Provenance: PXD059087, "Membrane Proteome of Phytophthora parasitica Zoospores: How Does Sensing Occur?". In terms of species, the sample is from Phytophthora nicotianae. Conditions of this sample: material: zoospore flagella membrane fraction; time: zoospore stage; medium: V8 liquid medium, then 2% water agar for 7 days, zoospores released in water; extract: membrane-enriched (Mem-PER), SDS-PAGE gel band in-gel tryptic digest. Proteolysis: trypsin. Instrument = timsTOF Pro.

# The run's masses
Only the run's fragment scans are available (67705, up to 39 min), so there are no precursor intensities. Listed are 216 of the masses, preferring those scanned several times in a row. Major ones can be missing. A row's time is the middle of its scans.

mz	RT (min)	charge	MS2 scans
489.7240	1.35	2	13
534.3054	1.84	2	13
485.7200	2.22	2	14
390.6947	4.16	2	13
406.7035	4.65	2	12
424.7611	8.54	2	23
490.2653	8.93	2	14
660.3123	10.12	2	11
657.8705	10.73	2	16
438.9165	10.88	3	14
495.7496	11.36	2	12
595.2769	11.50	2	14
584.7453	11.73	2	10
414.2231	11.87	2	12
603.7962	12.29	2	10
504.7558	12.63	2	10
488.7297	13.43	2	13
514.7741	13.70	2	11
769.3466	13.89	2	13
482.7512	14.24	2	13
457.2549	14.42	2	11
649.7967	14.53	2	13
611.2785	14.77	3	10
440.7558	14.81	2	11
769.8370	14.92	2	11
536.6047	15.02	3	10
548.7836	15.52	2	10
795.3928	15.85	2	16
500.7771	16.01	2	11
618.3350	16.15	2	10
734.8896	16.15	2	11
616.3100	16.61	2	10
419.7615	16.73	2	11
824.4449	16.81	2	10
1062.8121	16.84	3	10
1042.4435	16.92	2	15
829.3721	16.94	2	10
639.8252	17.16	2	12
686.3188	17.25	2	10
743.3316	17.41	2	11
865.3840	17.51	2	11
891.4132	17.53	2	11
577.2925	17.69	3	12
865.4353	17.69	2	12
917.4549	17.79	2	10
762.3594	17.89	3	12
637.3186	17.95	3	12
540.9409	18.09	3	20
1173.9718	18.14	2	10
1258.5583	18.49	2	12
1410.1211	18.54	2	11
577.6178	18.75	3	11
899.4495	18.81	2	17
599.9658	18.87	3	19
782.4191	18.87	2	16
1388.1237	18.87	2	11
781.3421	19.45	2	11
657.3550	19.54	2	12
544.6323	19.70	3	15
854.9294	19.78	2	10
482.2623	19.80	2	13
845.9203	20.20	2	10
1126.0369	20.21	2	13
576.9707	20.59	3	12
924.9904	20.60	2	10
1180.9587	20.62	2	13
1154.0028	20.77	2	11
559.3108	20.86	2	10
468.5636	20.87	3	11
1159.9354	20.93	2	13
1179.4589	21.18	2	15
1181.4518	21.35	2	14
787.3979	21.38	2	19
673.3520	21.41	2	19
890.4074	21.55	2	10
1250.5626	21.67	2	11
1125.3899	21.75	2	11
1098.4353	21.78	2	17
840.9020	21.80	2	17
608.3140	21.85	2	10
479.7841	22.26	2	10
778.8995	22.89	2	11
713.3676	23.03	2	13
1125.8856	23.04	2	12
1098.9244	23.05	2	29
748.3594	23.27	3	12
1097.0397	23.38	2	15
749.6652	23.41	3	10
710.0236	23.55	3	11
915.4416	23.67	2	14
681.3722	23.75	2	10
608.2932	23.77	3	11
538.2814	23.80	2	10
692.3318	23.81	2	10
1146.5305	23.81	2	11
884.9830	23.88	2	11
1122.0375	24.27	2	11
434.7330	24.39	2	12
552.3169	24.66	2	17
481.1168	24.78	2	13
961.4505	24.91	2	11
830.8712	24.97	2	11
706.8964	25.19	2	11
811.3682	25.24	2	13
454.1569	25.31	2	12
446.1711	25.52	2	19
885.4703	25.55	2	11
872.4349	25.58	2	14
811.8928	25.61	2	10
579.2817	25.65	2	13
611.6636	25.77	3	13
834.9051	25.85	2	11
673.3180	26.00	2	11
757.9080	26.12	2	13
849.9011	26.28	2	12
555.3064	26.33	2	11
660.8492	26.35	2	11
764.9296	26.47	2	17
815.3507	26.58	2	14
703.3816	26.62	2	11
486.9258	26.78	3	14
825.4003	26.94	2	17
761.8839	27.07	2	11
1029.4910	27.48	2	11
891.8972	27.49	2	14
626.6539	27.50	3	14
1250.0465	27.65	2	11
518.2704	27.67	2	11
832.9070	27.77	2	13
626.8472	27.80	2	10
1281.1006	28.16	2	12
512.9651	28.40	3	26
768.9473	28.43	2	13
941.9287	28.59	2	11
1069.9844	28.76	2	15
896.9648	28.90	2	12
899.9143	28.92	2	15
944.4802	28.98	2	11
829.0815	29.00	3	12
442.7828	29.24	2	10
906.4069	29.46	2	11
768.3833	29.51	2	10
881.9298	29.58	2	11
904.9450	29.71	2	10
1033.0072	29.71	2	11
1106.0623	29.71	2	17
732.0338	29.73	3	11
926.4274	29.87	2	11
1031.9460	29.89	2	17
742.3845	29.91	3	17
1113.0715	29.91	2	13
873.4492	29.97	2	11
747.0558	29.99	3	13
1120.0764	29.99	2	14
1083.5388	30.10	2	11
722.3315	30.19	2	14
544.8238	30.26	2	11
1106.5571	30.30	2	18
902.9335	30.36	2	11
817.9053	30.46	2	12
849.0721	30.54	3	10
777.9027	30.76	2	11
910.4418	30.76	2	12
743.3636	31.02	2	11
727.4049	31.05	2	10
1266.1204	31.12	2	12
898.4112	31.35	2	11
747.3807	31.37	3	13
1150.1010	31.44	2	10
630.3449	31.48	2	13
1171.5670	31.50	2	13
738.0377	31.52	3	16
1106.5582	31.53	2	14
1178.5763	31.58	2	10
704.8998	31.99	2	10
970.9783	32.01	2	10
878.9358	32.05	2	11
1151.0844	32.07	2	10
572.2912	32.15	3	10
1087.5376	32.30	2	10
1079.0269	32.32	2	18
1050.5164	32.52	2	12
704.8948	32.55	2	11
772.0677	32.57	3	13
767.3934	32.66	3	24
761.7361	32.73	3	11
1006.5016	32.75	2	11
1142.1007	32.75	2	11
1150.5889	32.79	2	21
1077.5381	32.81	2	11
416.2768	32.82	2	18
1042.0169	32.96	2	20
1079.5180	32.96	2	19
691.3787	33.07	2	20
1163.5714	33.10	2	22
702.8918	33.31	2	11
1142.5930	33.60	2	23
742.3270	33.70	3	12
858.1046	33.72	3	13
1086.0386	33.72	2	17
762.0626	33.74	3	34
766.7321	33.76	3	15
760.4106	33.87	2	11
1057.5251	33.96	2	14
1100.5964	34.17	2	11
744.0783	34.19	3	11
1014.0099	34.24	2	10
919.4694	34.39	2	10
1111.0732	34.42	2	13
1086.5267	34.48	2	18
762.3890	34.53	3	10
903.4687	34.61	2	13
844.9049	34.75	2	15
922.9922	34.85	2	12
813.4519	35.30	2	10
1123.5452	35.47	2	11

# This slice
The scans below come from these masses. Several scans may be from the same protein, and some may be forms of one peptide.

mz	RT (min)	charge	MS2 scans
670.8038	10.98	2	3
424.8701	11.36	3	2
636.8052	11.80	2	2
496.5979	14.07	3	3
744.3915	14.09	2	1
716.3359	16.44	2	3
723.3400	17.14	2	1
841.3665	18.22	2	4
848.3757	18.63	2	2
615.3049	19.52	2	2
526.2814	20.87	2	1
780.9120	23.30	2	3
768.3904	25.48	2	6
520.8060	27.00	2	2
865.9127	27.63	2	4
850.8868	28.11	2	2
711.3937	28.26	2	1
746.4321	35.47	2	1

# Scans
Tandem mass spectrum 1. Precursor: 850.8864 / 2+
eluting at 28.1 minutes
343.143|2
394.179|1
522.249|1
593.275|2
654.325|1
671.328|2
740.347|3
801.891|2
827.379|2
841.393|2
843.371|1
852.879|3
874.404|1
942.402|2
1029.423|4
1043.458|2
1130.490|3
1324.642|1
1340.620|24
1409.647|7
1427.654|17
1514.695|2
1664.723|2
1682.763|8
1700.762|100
Ions assigned: 394.179 = y3, 593.275 = y5, 740.347 = y6, 827.379 = y7, 942.402 = y8, 1130.490 = y10, 1340.620 = y12, 1427.654 = y13, 1514.695 = y14, 874.404 = b8, 1409.647 = y13-H2O, 343.143 = b3-H2O, 654.325 = b6-H2O
Match: WSSPLTSDSFAQC(cam)SK, 0.99

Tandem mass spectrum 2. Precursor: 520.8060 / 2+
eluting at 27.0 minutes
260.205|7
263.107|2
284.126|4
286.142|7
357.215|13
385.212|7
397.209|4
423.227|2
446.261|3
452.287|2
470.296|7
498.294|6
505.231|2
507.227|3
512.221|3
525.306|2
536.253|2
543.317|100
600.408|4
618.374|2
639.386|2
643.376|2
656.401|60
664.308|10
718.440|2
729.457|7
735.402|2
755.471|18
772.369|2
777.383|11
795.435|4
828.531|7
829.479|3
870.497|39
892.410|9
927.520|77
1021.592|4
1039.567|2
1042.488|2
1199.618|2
Ions assigned: 446.261 = y4, 543.317 = y5, 656.401 = y6, 755.471 = y7, 870.497 = y8, 927.520 = y9, 286.142 = b3, 385.212 = b4, 498.294 = b5, 357.215 = y3-H2O, 525.306 = y5-H2O, 284.126 = PAD internal, 397.209 = IPAD internal
Match: LGDVIPADLK, 0.99

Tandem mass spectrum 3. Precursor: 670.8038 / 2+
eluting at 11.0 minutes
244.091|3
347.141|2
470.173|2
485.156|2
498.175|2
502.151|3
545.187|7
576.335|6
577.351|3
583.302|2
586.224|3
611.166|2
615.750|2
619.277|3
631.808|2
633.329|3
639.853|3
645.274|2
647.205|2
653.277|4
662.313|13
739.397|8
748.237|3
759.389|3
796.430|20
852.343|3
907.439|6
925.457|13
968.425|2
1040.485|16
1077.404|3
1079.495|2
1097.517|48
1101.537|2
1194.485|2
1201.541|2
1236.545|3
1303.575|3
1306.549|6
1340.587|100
Ions assigned: 576.335 = y6, 739.397 = y7, 796.430 = y8, 925.457 = y9, 1040.485 = y10, 1097.517 = y11, 244.091 = b2, 545.187 = b5, 1194.485 = b12, 907.439 = y9-H2O, 1079.495 = y11-H2O, 748.237 = b7-NH3, 1077.404 = b11-H2O, 1340.587 = precursor
Match: NEGDEGYSGSVVK, 0.99

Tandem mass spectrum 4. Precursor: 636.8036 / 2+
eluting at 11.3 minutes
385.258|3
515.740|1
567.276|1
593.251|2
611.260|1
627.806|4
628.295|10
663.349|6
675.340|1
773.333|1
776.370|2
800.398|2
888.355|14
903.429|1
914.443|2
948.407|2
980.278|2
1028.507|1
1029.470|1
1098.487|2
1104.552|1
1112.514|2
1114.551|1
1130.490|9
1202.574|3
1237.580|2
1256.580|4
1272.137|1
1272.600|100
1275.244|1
Ions assigned: 385.258 = y3, 663.349 = y5, 800.398 = y6, 914.443 = y7, 1029.470 = y8, 773.333 = b7, 888.355 = b8, 1098.487 = b10, 1112.514 = y9-H2O, 627.806 = precursor-H2O^2+, 628.295 = precursor-NH3^2+, 1272.600 = precursor
Match: AATDNHYDPLR, 0.99

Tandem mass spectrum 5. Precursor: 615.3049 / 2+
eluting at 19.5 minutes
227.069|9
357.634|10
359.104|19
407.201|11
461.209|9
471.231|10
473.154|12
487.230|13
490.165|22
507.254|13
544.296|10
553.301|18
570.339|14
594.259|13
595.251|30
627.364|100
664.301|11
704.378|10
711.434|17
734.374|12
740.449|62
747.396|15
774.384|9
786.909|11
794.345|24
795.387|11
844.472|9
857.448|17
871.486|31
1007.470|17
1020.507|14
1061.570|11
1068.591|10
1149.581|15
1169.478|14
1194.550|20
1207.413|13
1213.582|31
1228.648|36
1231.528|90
Ions assigned: 570.339 = y5, 627.364 = y6, 740.449 = y7, 871.486 = y8, 490.165 = b4
Match: DNEMIGPGIQR, 0.90

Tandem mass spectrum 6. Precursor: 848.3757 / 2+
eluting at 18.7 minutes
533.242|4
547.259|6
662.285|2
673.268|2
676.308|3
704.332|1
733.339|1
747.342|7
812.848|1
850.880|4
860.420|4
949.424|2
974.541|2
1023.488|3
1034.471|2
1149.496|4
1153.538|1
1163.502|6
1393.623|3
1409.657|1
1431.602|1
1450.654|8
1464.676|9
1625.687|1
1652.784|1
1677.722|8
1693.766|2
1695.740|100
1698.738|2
Ions assigned: 547.259 = y4, 676.308 = y5, 747.342 = y6, 860.420 = y7, 1023.488 = y8, 704.332 = y12^2+, 1464.676 = y13, 812.848 = y14^2+, 673.268 = b7, 949.424 = b9, 1149.496 = b11, 1695.740 = precursor
Match: AC(cam)GPASEYIAEPE(me)C(cam)K, 0.60; or AC(cam)GPASEYIAE(me)PEC(cam)K, 0.15

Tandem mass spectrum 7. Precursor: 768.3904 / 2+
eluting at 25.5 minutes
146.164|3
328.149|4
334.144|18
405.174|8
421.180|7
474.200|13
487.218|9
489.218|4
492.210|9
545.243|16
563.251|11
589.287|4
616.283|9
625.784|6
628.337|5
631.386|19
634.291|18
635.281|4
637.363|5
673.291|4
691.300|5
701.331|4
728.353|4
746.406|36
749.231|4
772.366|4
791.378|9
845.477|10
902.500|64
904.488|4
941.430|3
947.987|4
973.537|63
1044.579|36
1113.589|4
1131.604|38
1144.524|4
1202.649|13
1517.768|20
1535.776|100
Ions assigned: 631.386 = y6, 746.406 = y7, 845.477 = y8, 902.500 = y9, 973.537 = y10, 1044.579 = y11, 1131.604 = y12, 1202.649 = y13, 334.144 = b3, 405.174 = b4, 492.210 = b5, 563.251 = b6, 634.291 = b7, 691.300 = b8, 1113.589 = y12-H2O, 628.337 = y14-H2O^2+, 474.200 = b5-H2O, 545.243 = b6-H2O, 616.283 = b7-H2O, 673.291 = b8-H2O, 772.366 = b9-H2O, 1144.524 = b13-H2O, 1535.776 = precursor
Match: FDAASAAGVDGSIQVK, 0.99

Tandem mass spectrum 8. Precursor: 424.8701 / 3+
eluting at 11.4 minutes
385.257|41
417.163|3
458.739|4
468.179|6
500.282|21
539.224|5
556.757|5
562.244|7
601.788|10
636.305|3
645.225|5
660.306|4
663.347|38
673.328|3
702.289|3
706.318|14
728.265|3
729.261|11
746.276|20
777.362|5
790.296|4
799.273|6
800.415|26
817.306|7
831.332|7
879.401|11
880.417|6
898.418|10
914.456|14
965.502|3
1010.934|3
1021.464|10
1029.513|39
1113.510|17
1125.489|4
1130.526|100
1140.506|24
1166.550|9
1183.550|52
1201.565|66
Same neutral mass as scan 4, at another charge and at about the same time. The peaks in common include that scan's y3, y5, y6 and y7.
Ions assigned: 385.257 = y3, 500.282 = y4, 663.347 = y5, 800.415 = y6, 914.456 = y7, 1130.526 = y9, 1201.565 = y10, 1113.510 = y9-NH3, 556.757 = y9-H2O^2+, 1183.550 = y10-H2O
Match: AATDNHYDPLR, 0.99

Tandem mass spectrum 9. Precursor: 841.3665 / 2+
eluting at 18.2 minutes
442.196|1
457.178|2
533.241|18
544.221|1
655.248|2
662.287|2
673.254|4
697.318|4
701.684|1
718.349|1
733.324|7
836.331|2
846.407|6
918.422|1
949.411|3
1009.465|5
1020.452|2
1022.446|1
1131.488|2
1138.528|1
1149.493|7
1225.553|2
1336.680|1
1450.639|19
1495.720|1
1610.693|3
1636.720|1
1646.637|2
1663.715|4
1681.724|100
Ions assigned: 533.241 = y4, 662.287 = y5, 733.324 = y6, 846.407 = y7, 1009.465 = y8, 1138.528 = y9, 1225.553 = y10, 697.318 = y12^2+, 1450.639 = y13, 1610.693 = y14, 544.221 = b6, 673.254 = b7, 836.331 = b8, 949.411 = b9, 1020.452 = b10, 1149.493 = b11, 655.248 = b7-H2O, 1131.488 = b11-H2O, 1681.724 = precursor
Match: AC(cam)GPASEYIAEPEC(cam)K, 0.99

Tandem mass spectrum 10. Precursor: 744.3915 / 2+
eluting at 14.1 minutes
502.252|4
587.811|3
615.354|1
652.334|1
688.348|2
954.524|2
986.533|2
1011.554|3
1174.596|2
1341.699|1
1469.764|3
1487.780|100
Ions assigned: 502.252 = y4, 954.524 = y8, 1011.554 = y9, 1174.596 = y10, 587.811 = y10^2+, 652.334 = y11^2+, 986.533 = b9, 1487.780 = precursor
Match: LAEYGPNKLPEEK, 0.90

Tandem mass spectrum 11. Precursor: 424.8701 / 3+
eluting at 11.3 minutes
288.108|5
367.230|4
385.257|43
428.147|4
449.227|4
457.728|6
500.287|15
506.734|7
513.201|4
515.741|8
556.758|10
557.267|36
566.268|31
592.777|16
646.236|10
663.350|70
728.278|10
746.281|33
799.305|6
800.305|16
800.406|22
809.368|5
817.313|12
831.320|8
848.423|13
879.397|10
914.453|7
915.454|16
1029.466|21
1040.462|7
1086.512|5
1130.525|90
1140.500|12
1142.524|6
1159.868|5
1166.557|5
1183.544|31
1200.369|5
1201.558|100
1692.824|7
The same precursor as scan 8 and at about the same time. Shared peaks include that scan's y3, y4, y5, y6, y7, y9 and y10.
Ions assigned: 385.257 = y3, 500.287 = y4, 663.350 = y5, 800.406 = y6, 914.453 = y7, 457.728 = y7^2+, 1029.466 = y8, 1130.525 = y9, 1201.558 = y10, 506.734 = y8-NH3^2+, 556.758 = y9-H2O^2+, 1183.544 = y10-H2O, 592.777 = y10-NH3^2+
Match: AATDNHYDPLR, 0.99

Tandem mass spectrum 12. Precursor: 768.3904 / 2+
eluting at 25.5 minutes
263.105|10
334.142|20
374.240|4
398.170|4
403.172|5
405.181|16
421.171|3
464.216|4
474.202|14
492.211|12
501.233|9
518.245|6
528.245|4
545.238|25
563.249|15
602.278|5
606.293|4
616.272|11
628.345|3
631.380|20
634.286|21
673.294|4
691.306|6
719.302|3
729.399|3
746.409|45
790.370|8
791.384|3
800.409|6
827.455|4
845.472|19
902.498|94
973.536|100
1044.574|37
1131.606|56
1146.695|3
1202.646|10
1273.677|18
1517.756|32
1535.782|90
The same precursor as scan 7 and at about the same time. Recurring here: scan 7's y6, y7, y8, y9, y10, y11, y12 and y13.
Ions assigned: 374.240 = y3, 631.380 = y6, 746.409 = y7, 845.472 = y8, 902.498 = y9, 973.536 = y10, 1044.574 = y11, 1131.606 = y12, 1202.646 = y13, 1273.677 = y14, 263.105 = b2, 334.142 = b3, 405.181 = b4, 492.211 = b5, 563.249 = b6, 634.286 = b7, 691.306 = b8, 790.370 = b9, 628.345 = y14-H2O^2+, 474.202 = b5-H2O, 545.238 = b6-H2O, 616.272 = b7-H2O, 673.294 = b8-H2O, 464.216 = a5, 606.293 = a7, 1535.782 = precursor
Match: FDAASAAGVDGSIQVK, 0.99

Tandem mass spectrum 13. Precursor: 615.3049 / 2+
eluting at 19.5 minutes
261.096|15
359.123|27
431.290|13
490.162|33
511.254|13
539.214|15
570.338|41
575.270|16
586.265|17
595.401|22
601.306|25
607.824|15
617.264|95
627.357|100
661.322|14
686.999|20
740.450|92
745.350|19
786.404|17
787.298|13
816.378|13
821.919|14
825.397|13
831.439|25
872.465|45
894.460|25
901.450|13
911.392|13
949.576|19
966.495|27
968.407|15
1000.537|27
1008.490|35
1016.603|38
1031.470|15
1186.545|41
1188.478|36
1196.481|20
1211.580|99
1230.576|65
The same precursor as scan 5 and at about the same time. Shared peaks include scan 5's b4, y5, y6 and y7.
Ions assigned: 570.338 = y5, 627.357 = y6, 740.450 = y7, 1000.537 = y9, 359.123 = b3, 490.162 = b4
Match: DNEMIGPGIQR, 0.99

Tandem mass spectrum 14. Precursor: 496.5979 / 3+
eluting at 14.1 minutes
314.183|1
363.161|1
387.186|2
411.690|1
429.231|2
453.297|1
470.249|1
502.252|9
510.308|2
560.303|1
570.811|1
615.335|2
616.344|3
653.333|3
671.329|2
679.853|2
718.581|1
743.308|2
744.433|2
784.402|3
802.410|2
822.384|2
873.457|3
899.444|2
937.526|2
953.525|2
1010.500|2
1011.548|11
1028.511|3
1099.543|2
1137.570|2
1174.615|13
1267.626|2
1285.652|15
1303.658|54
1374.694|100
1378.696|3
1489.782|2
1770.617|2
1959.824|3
The same neutral mass as scan 10, in a different charge state and at about the same time. The peaks in common include scan 10's y4, y9 and y10.
Ions assigned: 502.252 = y4, 615.335 = y5, 1011.548 = y9, 1174.615 = y10, 1303.658 = y11, 1374.694 = y12, 873.457 = b8, 387.186 = y3-H2O, 1285.652 = y11-H2O
Match: LAEYGPNKLPEEK, 0.99

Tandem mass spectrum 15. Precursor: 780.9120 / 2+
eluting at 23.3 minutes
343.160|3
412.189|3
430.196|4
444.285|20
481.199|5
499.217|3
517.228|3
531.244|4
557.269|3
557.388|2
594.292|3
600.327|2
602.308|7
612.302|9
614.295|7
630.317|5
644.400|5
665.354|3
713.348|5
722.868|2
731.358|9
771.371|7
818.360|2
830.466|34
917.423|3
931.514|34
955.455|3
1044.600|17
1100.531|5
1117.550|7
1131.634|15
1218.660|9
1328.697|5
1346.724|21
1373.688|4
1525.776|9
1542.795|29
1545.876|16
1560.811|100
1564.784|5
Ions assigned: 444.285 = y4, 644.400 = y6, 830.466 = y8, 931.514 = y9, 1044.600 = y10, 1131.634 = y11, 1218.660 = y12, 1346.724 = y13, 343.160 = b3, 430.196 = b4, 517.228 = b5, 630.317 = b6, 731.358 = b7, 917.423 = b9, 1117.550 = b11, 1328.697 = y13-H2O, 665.354 = y13-NH3^2+, 722.868 = y14-NH3^2+, 412.189 = b4-H2O, 499.217 = b5-H2O, 612.302 = b6-H2O, 713.348 = b7-H2O, 1100.531 = b11-NH3, 1560.811 = precursor
Match: VDQSSLTGESLPVTK, 0.99

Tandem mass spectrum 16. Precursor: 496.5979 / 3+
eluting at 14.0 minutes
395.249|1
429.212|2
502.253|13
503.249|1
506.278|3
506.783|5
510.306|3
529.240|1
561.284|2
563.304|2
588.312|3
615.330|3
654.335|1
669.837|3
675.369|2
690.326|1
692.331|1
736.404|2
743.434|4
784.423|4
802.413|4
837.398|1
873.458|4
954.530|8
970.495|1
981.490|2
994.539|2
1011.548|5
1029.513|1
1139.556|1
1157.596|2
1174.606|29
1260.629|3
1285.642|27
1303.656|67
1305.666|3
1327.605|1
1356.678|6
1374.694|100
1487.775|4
The same precursor as scan 14 and at about the same time. The peaks in common include that scan's b8, y4, y5, y9, y10, y11 and y12.
Ions assigned: 502.253 = y4, 615.330 = y5, 743.434 = y6, 954.530 = y8, 1011.548 = y9, 506.278 = y9^2+, 1174.606 = y10, 1303.656 = y11, 1374.694 = y12, 873.458 = b8, 1157.596 = y10-NH3, 1285.642 = y11-H2O, 1356.678 = y12-H2O, 1487.775 = precursor
Match: LAEYGPNKLPEEK, 0.99

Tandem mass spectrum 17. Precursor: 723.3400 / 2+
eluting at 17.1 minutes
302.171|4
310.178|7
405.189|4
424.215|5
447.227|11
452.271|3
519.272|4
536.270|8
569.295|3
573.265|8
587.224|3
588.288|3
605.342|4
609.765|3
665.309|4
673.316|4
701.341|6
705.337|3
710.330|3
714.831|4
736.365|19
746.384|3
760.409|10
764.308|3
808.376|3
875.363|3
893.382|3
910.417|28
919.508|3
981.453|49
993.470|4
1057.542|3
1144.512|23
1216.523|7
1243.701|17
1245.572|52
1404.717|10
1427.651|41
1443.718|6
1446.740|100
Ions assigned: 310.178 = y2, 424.215 = y3, 736.365 = y6, 910.417 = y7, 981.453 = y8, 1144.512 = y9, 1245.572 = y10, 302.171 = b3, 536.270 = b5, 710.330 = b6, 893.382 = y7-NH3, 447.227 = b4-H2O, 714.831 = precursor-NH3^2+
Match: SLTYAC(pam)NPTNYK, 0.90

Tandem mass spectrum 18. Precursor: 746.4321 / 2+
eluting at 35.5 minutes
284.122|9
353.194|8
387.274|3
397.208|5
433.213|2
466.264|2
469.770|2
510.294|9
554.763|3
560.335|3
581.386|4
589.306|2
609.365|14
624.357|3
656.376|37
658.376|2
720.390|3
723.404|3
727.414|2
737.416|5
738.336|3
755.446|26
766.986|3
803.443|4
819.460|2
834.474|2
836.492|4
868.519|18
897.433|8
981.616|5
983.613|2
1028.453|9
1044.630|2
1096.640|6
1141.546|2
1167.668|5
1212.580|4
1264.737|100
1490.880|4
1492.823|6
Ions assigned: 387.274 = y3, 656.376 = y6, 755.446 = y7, 981.616 = y9, 1096.640 = y10, 1167.668 = y11, 1264.737 = y12, 737.416 = b7, 836.492 = b8, 624.357 = y12-NH3^2+, 720.390 = b7-NH3, 819.460 = b8-NH3, 397.208 = IPAD internal, 510.294 = PADLL internal, 609.365 = PADLLV internal
Match: NIPADLLVPGDVLR, 0.99

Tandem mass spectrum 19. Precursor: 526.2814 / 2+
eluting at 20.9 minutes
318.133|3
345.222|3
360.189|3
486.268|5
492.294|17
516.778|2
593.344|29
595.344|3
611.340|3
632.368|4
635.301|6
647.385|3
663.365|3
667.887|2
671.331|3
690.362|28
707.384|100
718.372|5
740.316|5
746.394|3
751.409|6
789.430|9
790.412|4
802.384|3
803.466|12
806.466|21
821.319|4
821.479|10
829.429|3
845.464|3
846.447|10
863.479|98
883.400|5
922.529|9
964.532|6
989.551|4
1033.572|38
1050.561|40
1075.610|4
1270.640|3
Ions assigned: 345.222 = y3, 492.294 = y4, 593.344 = y5, 707.384 = y6, 806.466 = y7, 863.479 = y8, 964.532 = y9, 690.362 = y6-NH3, 789.430 = y7-NH3, 845.464 = y8-H2O, 846.447 = y8-NH3
Match: STGVNTFLGR, 0.99

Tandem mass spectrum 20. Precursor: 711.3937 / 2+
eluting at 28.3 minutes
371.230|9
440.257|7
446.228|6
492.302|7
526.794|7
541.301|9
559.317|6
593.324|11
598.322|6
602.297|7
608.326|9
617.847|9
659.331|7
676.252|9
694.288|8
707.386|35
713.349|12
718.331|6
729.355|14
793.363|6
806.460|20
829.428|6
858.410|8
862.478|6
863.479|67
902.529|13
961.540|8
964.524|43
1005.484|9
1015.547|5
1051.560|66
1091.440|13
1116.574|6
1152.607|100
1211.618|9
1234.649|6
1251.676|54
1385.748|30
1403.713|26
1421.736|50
Against scan 19, this peptide measures about 370.22 Da heavier. The peaks in common include that scan's y4, y6, y7, y8 and y9.
Ions assigned: 492.302 = y4, 707.386 = y6, 806.460 = y7, 863.479 = y8, 964.524 = y9, 1051.560 = y10, 1152.607 = y11, 1251.676 = y12, 371.230 = b4, 559.317 = b6, 1234.649 = y12-NH3, 440.257 = b5-H2O, 541.301 = b6-H2O, 598.322 = b7-H2O
Match: AVVTSTGVNTFLGR, 0.99

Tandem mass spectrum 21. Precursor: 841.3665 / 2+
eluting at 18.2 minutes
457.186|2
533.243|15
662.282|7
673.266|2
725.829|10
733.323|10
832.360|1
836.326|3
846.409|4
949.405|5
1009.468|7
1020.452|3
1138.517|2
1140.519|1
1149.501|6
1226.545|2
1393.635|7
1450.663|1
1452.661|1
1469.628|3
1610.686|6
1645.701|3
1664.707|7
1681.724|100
The same precursor as scan 9 and at about the same time. Shared peaks include scan 9's y4, y5, y6, y7, y8, y9, y13 and y14.
Ions assigned: 533.243 = y4, 662.282 = y5, 733.323 = y6, 846.409 = y7, 1009.468 = y8, 1138.517 = y9, 1393.635 = y12, 1450.663 = y13, 725.829 = y13^2+, 1610.686 = y14, 457.186 = b5, 673.266 = b7, 836.326 = b8, 949.405 = b9, 1020.452 = b10, 1149.501 = b11, 832.360 = precursor-H2O^2+, 1681.724 = precursor
Match: AC(cam)GPASEYIAEPEC(cam)K, 0.99

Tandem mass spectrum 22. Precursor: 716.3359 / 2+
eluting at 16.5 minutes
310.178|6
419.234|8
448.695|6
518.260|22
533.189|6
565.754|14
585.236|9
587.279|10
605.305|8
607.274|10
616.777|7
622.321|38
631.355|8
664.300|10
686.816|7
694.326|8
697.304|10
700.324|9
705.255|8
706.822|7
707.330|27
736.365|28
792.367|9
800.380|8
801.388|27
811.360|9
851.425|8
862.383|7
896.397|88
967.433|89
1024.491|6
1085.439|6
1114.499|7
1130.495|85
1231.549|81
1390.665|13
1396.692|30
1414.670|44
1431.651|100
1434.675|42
Against scan 17, this peptide measures about 14.01 Da lighter. Shared peaks include scan 17's y2 and y6. Shifted by that mass: scan 17's y7 to 896.397, y8 to 967.433, y9 to 1130.495, y10 to 1231.549.
Ions assigned: 310.178 = y2, 622.321 = y5, 736.365 = y6, 896.397 = y7, 448.695 = y7^2+, 967.433 = y8, 1130.495 = y9, 565.754 = y9^2+, 1231.549 = y10, 607.274 = y10-H2O^2+, 664.300 = y11-NH3^2+, 518.260 = b5-H2O, 707.330 = precursor-H2O^2+
Match: SLTYAC(cam)NPTNYK, 0.99

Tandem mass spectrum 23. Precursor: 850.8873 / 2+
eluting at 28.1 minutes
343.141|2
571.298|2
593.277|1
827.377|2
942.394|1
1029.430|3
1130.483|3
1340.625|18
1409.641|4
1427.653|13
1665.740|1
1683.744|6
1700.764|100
The same precursor as scan 1 and at about the same time. The peaks in common include that scan's y5, y7, y8, y10, y12 and y13.
Ions assigned: 593.277 = y5, 827.377 = y7, 942.394 = y8, 1029.430 = y9, 1130.483 = y10, 1340.625 = y12, 1427.653 = y13, 571.298 = b5, 1409.641 = y13-H2O, 343.141 = b3-H2O, 1700.764 = precursor
Match: WSSPLTSDSFAQC(cam)SK, 0.99

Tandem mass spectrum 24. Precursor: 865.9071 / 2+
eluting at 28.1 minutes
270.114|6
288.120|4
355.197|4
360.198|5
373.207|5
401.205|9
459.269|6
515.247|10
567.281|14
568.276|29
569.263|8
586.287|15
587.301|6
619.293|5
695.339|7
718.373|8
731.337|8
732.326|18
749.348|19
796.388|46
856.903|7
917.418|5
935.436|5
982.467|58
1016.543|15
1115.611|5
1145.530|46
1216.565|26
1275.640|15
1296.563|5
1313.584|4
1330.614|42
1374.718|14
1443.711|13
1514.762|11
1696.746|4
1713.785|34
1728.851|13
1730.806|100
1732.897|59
Ions assigned: 567.281 = y4, 695.339 = y5, 796.388 = y6, 982.467 = y7, 1145.530 = y8, 1216.565 = y9, 1330.614 = y10, 1443.711 = y11, 288.120 = b3, 401.205 = b4, 515.247 = b5, 586.287 = b6, 749.348 = b7, 935.436 = b8, 1313.584 = y10-NH3, 568.276 = b6-H2O, 569.263 = b6-NH3, 731.337 = b7-H2O, 732.326 = b7-NH3, 917.418 = b8-H2O, 373.207 = a4, 856.903 = precursor-H2O^2+, 1730.806 = precursor
Match: ESAINAYWTQYQEK, 0.99

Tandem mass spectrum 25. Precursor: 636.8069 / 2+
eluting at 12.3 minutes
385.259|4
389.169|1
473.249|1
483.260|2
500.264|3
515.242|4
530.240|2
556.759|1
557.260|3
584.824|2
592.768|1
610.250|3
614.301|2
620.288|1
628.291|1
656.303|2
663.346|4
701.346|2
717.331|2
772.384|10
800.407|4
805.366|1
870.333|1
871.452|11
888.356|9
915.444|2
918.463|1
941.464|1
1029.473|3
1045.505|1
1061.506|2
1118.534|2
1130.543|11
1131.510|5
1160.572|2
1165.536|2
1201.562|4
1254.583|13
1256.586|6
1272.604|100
Same precursor as scan 4. The peaks in common include scan 4's b8, y3, y5, y6 and y8.
Ions assigned: 385.259 = y3, 663.346 = y5, 800.407 = y6, 1029.473 = y8, 515.242 = y8^2+, 1130.543 = y9, 1201.562 = y10, 610.250 = b6, 888.356 = b8, 483.260 = y4-NH3, 556.759 = y9-H2O^2+, 557.260 = y9-NH3^2+, 592.768 = y10-NH3^2+, 870.333 = b8-H2O, 628.291 = precursor-NH3^2+, 1272.604 = precursor
Match: AATDNHYDPLR, 0.99

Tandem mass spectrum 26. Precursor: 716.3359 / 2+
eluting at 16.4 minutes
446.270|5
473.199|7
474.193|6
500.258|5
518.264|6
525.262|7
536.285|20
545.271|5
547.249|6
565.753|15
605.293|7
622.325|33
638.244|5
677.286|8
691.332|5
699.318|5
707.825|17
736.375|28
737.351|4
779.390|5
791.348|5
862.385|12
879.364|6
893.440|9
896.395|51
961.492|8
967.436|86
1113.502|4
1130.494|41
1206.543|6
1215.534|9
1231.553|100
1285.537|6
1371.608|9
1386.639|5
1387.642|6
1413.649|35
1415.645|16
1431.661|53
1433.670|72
Same precursor as scan 22 and at about the same time. Shared peaks include that scan's y5, y6, y7, y8, y9, y9^2+ and y10.
Ions assigned: 525.262 = y4, 622.325 = y5, 736.375 = y6, 896.395 = y7, 967.436 = y8, 1130.494 = y9, 565.753 = y9^2+, 1231.553 = y10, 1285.537 = b11, 605.293 = y5-NH3, 879.364 = y7-NH3, 518.264 = b5-H2O, 707.825 = precursor-NH3^2+, 1431.661 = precursor
Match: SLTYAC(cam)NPTNYK, 0.99

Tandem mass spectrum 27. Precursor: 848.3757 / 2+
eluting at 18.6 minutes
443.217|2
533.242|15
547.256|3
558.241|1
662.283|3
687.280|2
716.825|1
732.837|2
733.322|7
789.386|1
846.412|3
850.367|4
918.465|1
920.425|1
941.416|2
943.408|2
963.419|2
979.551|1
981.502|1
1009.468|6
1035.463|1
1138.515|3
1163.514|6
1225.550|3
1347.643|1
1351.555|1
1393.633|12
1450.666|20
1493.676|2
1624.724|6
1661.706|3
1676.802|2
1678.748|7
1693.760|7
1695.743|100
Against scan 9, the neutral mass is about 14.02 Da heavier. The peaks in common include scan 9's y4, y5, y6, y7, y8, y9, y10 and y13. Moved by the same mass: that scan's b6 to 558.241, b7 to 687.280, b9 to 963.419, b11 to 1163.514, y14 to 1624.724.
Ions assigned: 533.242 = y4, 662.283 = y5, 733.322 = y6, 846.412 = y7, 1009.468 = y8, 1138.515 = y9, 1225.550 = y10, 1393.633 = y12, 1450.666 = y13, 1624.724 = y14, 558.241 = b6, 687.280 = b7, 963.419 = b9, 1163.514 = b11, 716.825 = y13-H2O^2+, 1695.743 = precursor
Match: AC(pam)GPASEYIAEPEC(cam)K, 0.90

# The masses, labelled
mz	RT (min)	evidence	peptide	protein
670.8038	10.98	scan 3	NEGDEGYSGSVVK	PMA1b
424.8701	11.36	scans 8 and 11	AATDNHYDPLR	Uncharacterized protein (W2P6D4)
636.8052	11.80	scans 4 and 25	AATDNHYDPLR	Uncharacterized protein (W2P6D4)
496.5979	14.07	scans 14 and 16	LAEYGPNKLPEEK	PMA1b
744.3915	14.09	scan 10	LAEYGPNKLPEEK	PMA1b
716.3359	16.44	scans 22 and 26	SLTYAC(cam)NPTNYK	Uncharacterized protein (W2P6D4)
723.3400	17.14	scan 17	SLTYAC(pam)NPTNYK	Uncharacterized protein (W2P6D4)
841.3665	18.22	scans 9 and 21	AC(cam)GPASEYIAEPEC(cam)K	Uncharacterized protein (W2P6D4)
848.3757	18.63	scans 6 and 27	AC(pam)GPASEYIAEPEC(cam)K	Uncharacterized protein (W2P6D4)
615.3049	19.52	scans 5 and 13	DNEMIGPGIQR	PMA1b
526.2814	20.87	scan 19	STGVNTFLGR	PMA1b
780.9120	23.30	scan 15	VDQSSLTGESLPVTK	PMA1b
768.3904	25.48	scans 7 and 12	FDAASAAGVDGSIQVK	Uncharacterized protein (W2P6D4)
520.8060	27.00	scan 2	LGDVIPADLK	PMA1b
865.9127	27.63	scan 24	ESAINAYWTQYQEK	PMA1b
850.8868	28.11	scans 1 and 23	WSSPLTSDSFAQC(cam)SK	Uncharacterized protein (W2P6D4)
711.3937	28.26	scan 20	AVVTSTGVNTFLGR	PMA1b
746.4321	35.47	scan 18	NIPADLLVPGDVLR	PMA1b

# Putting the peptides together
- Scans 1, 4, 7, 8, 9, 11, 12, 17, 21, 22, 23, 25, 26 and 27: 5 peptides of Uncharacterized protein (L914_00506, W2P6D4). These scans cover residues 28-43, 90-130 and 133-144 of its 224 residues. Scan 6 may belong here too.
- Scans 2, 3, 5, 10, 13, 14, 15, 16, 18, 19, 20 and 24: 9 peptides of Plasma membrane ATPase (PMA1b, Q0Q5F2). These scans cover residues 58-70, 151-164, 167-176, 185-212, 218-231, 806-819 and 915-925 of its 1068 residues.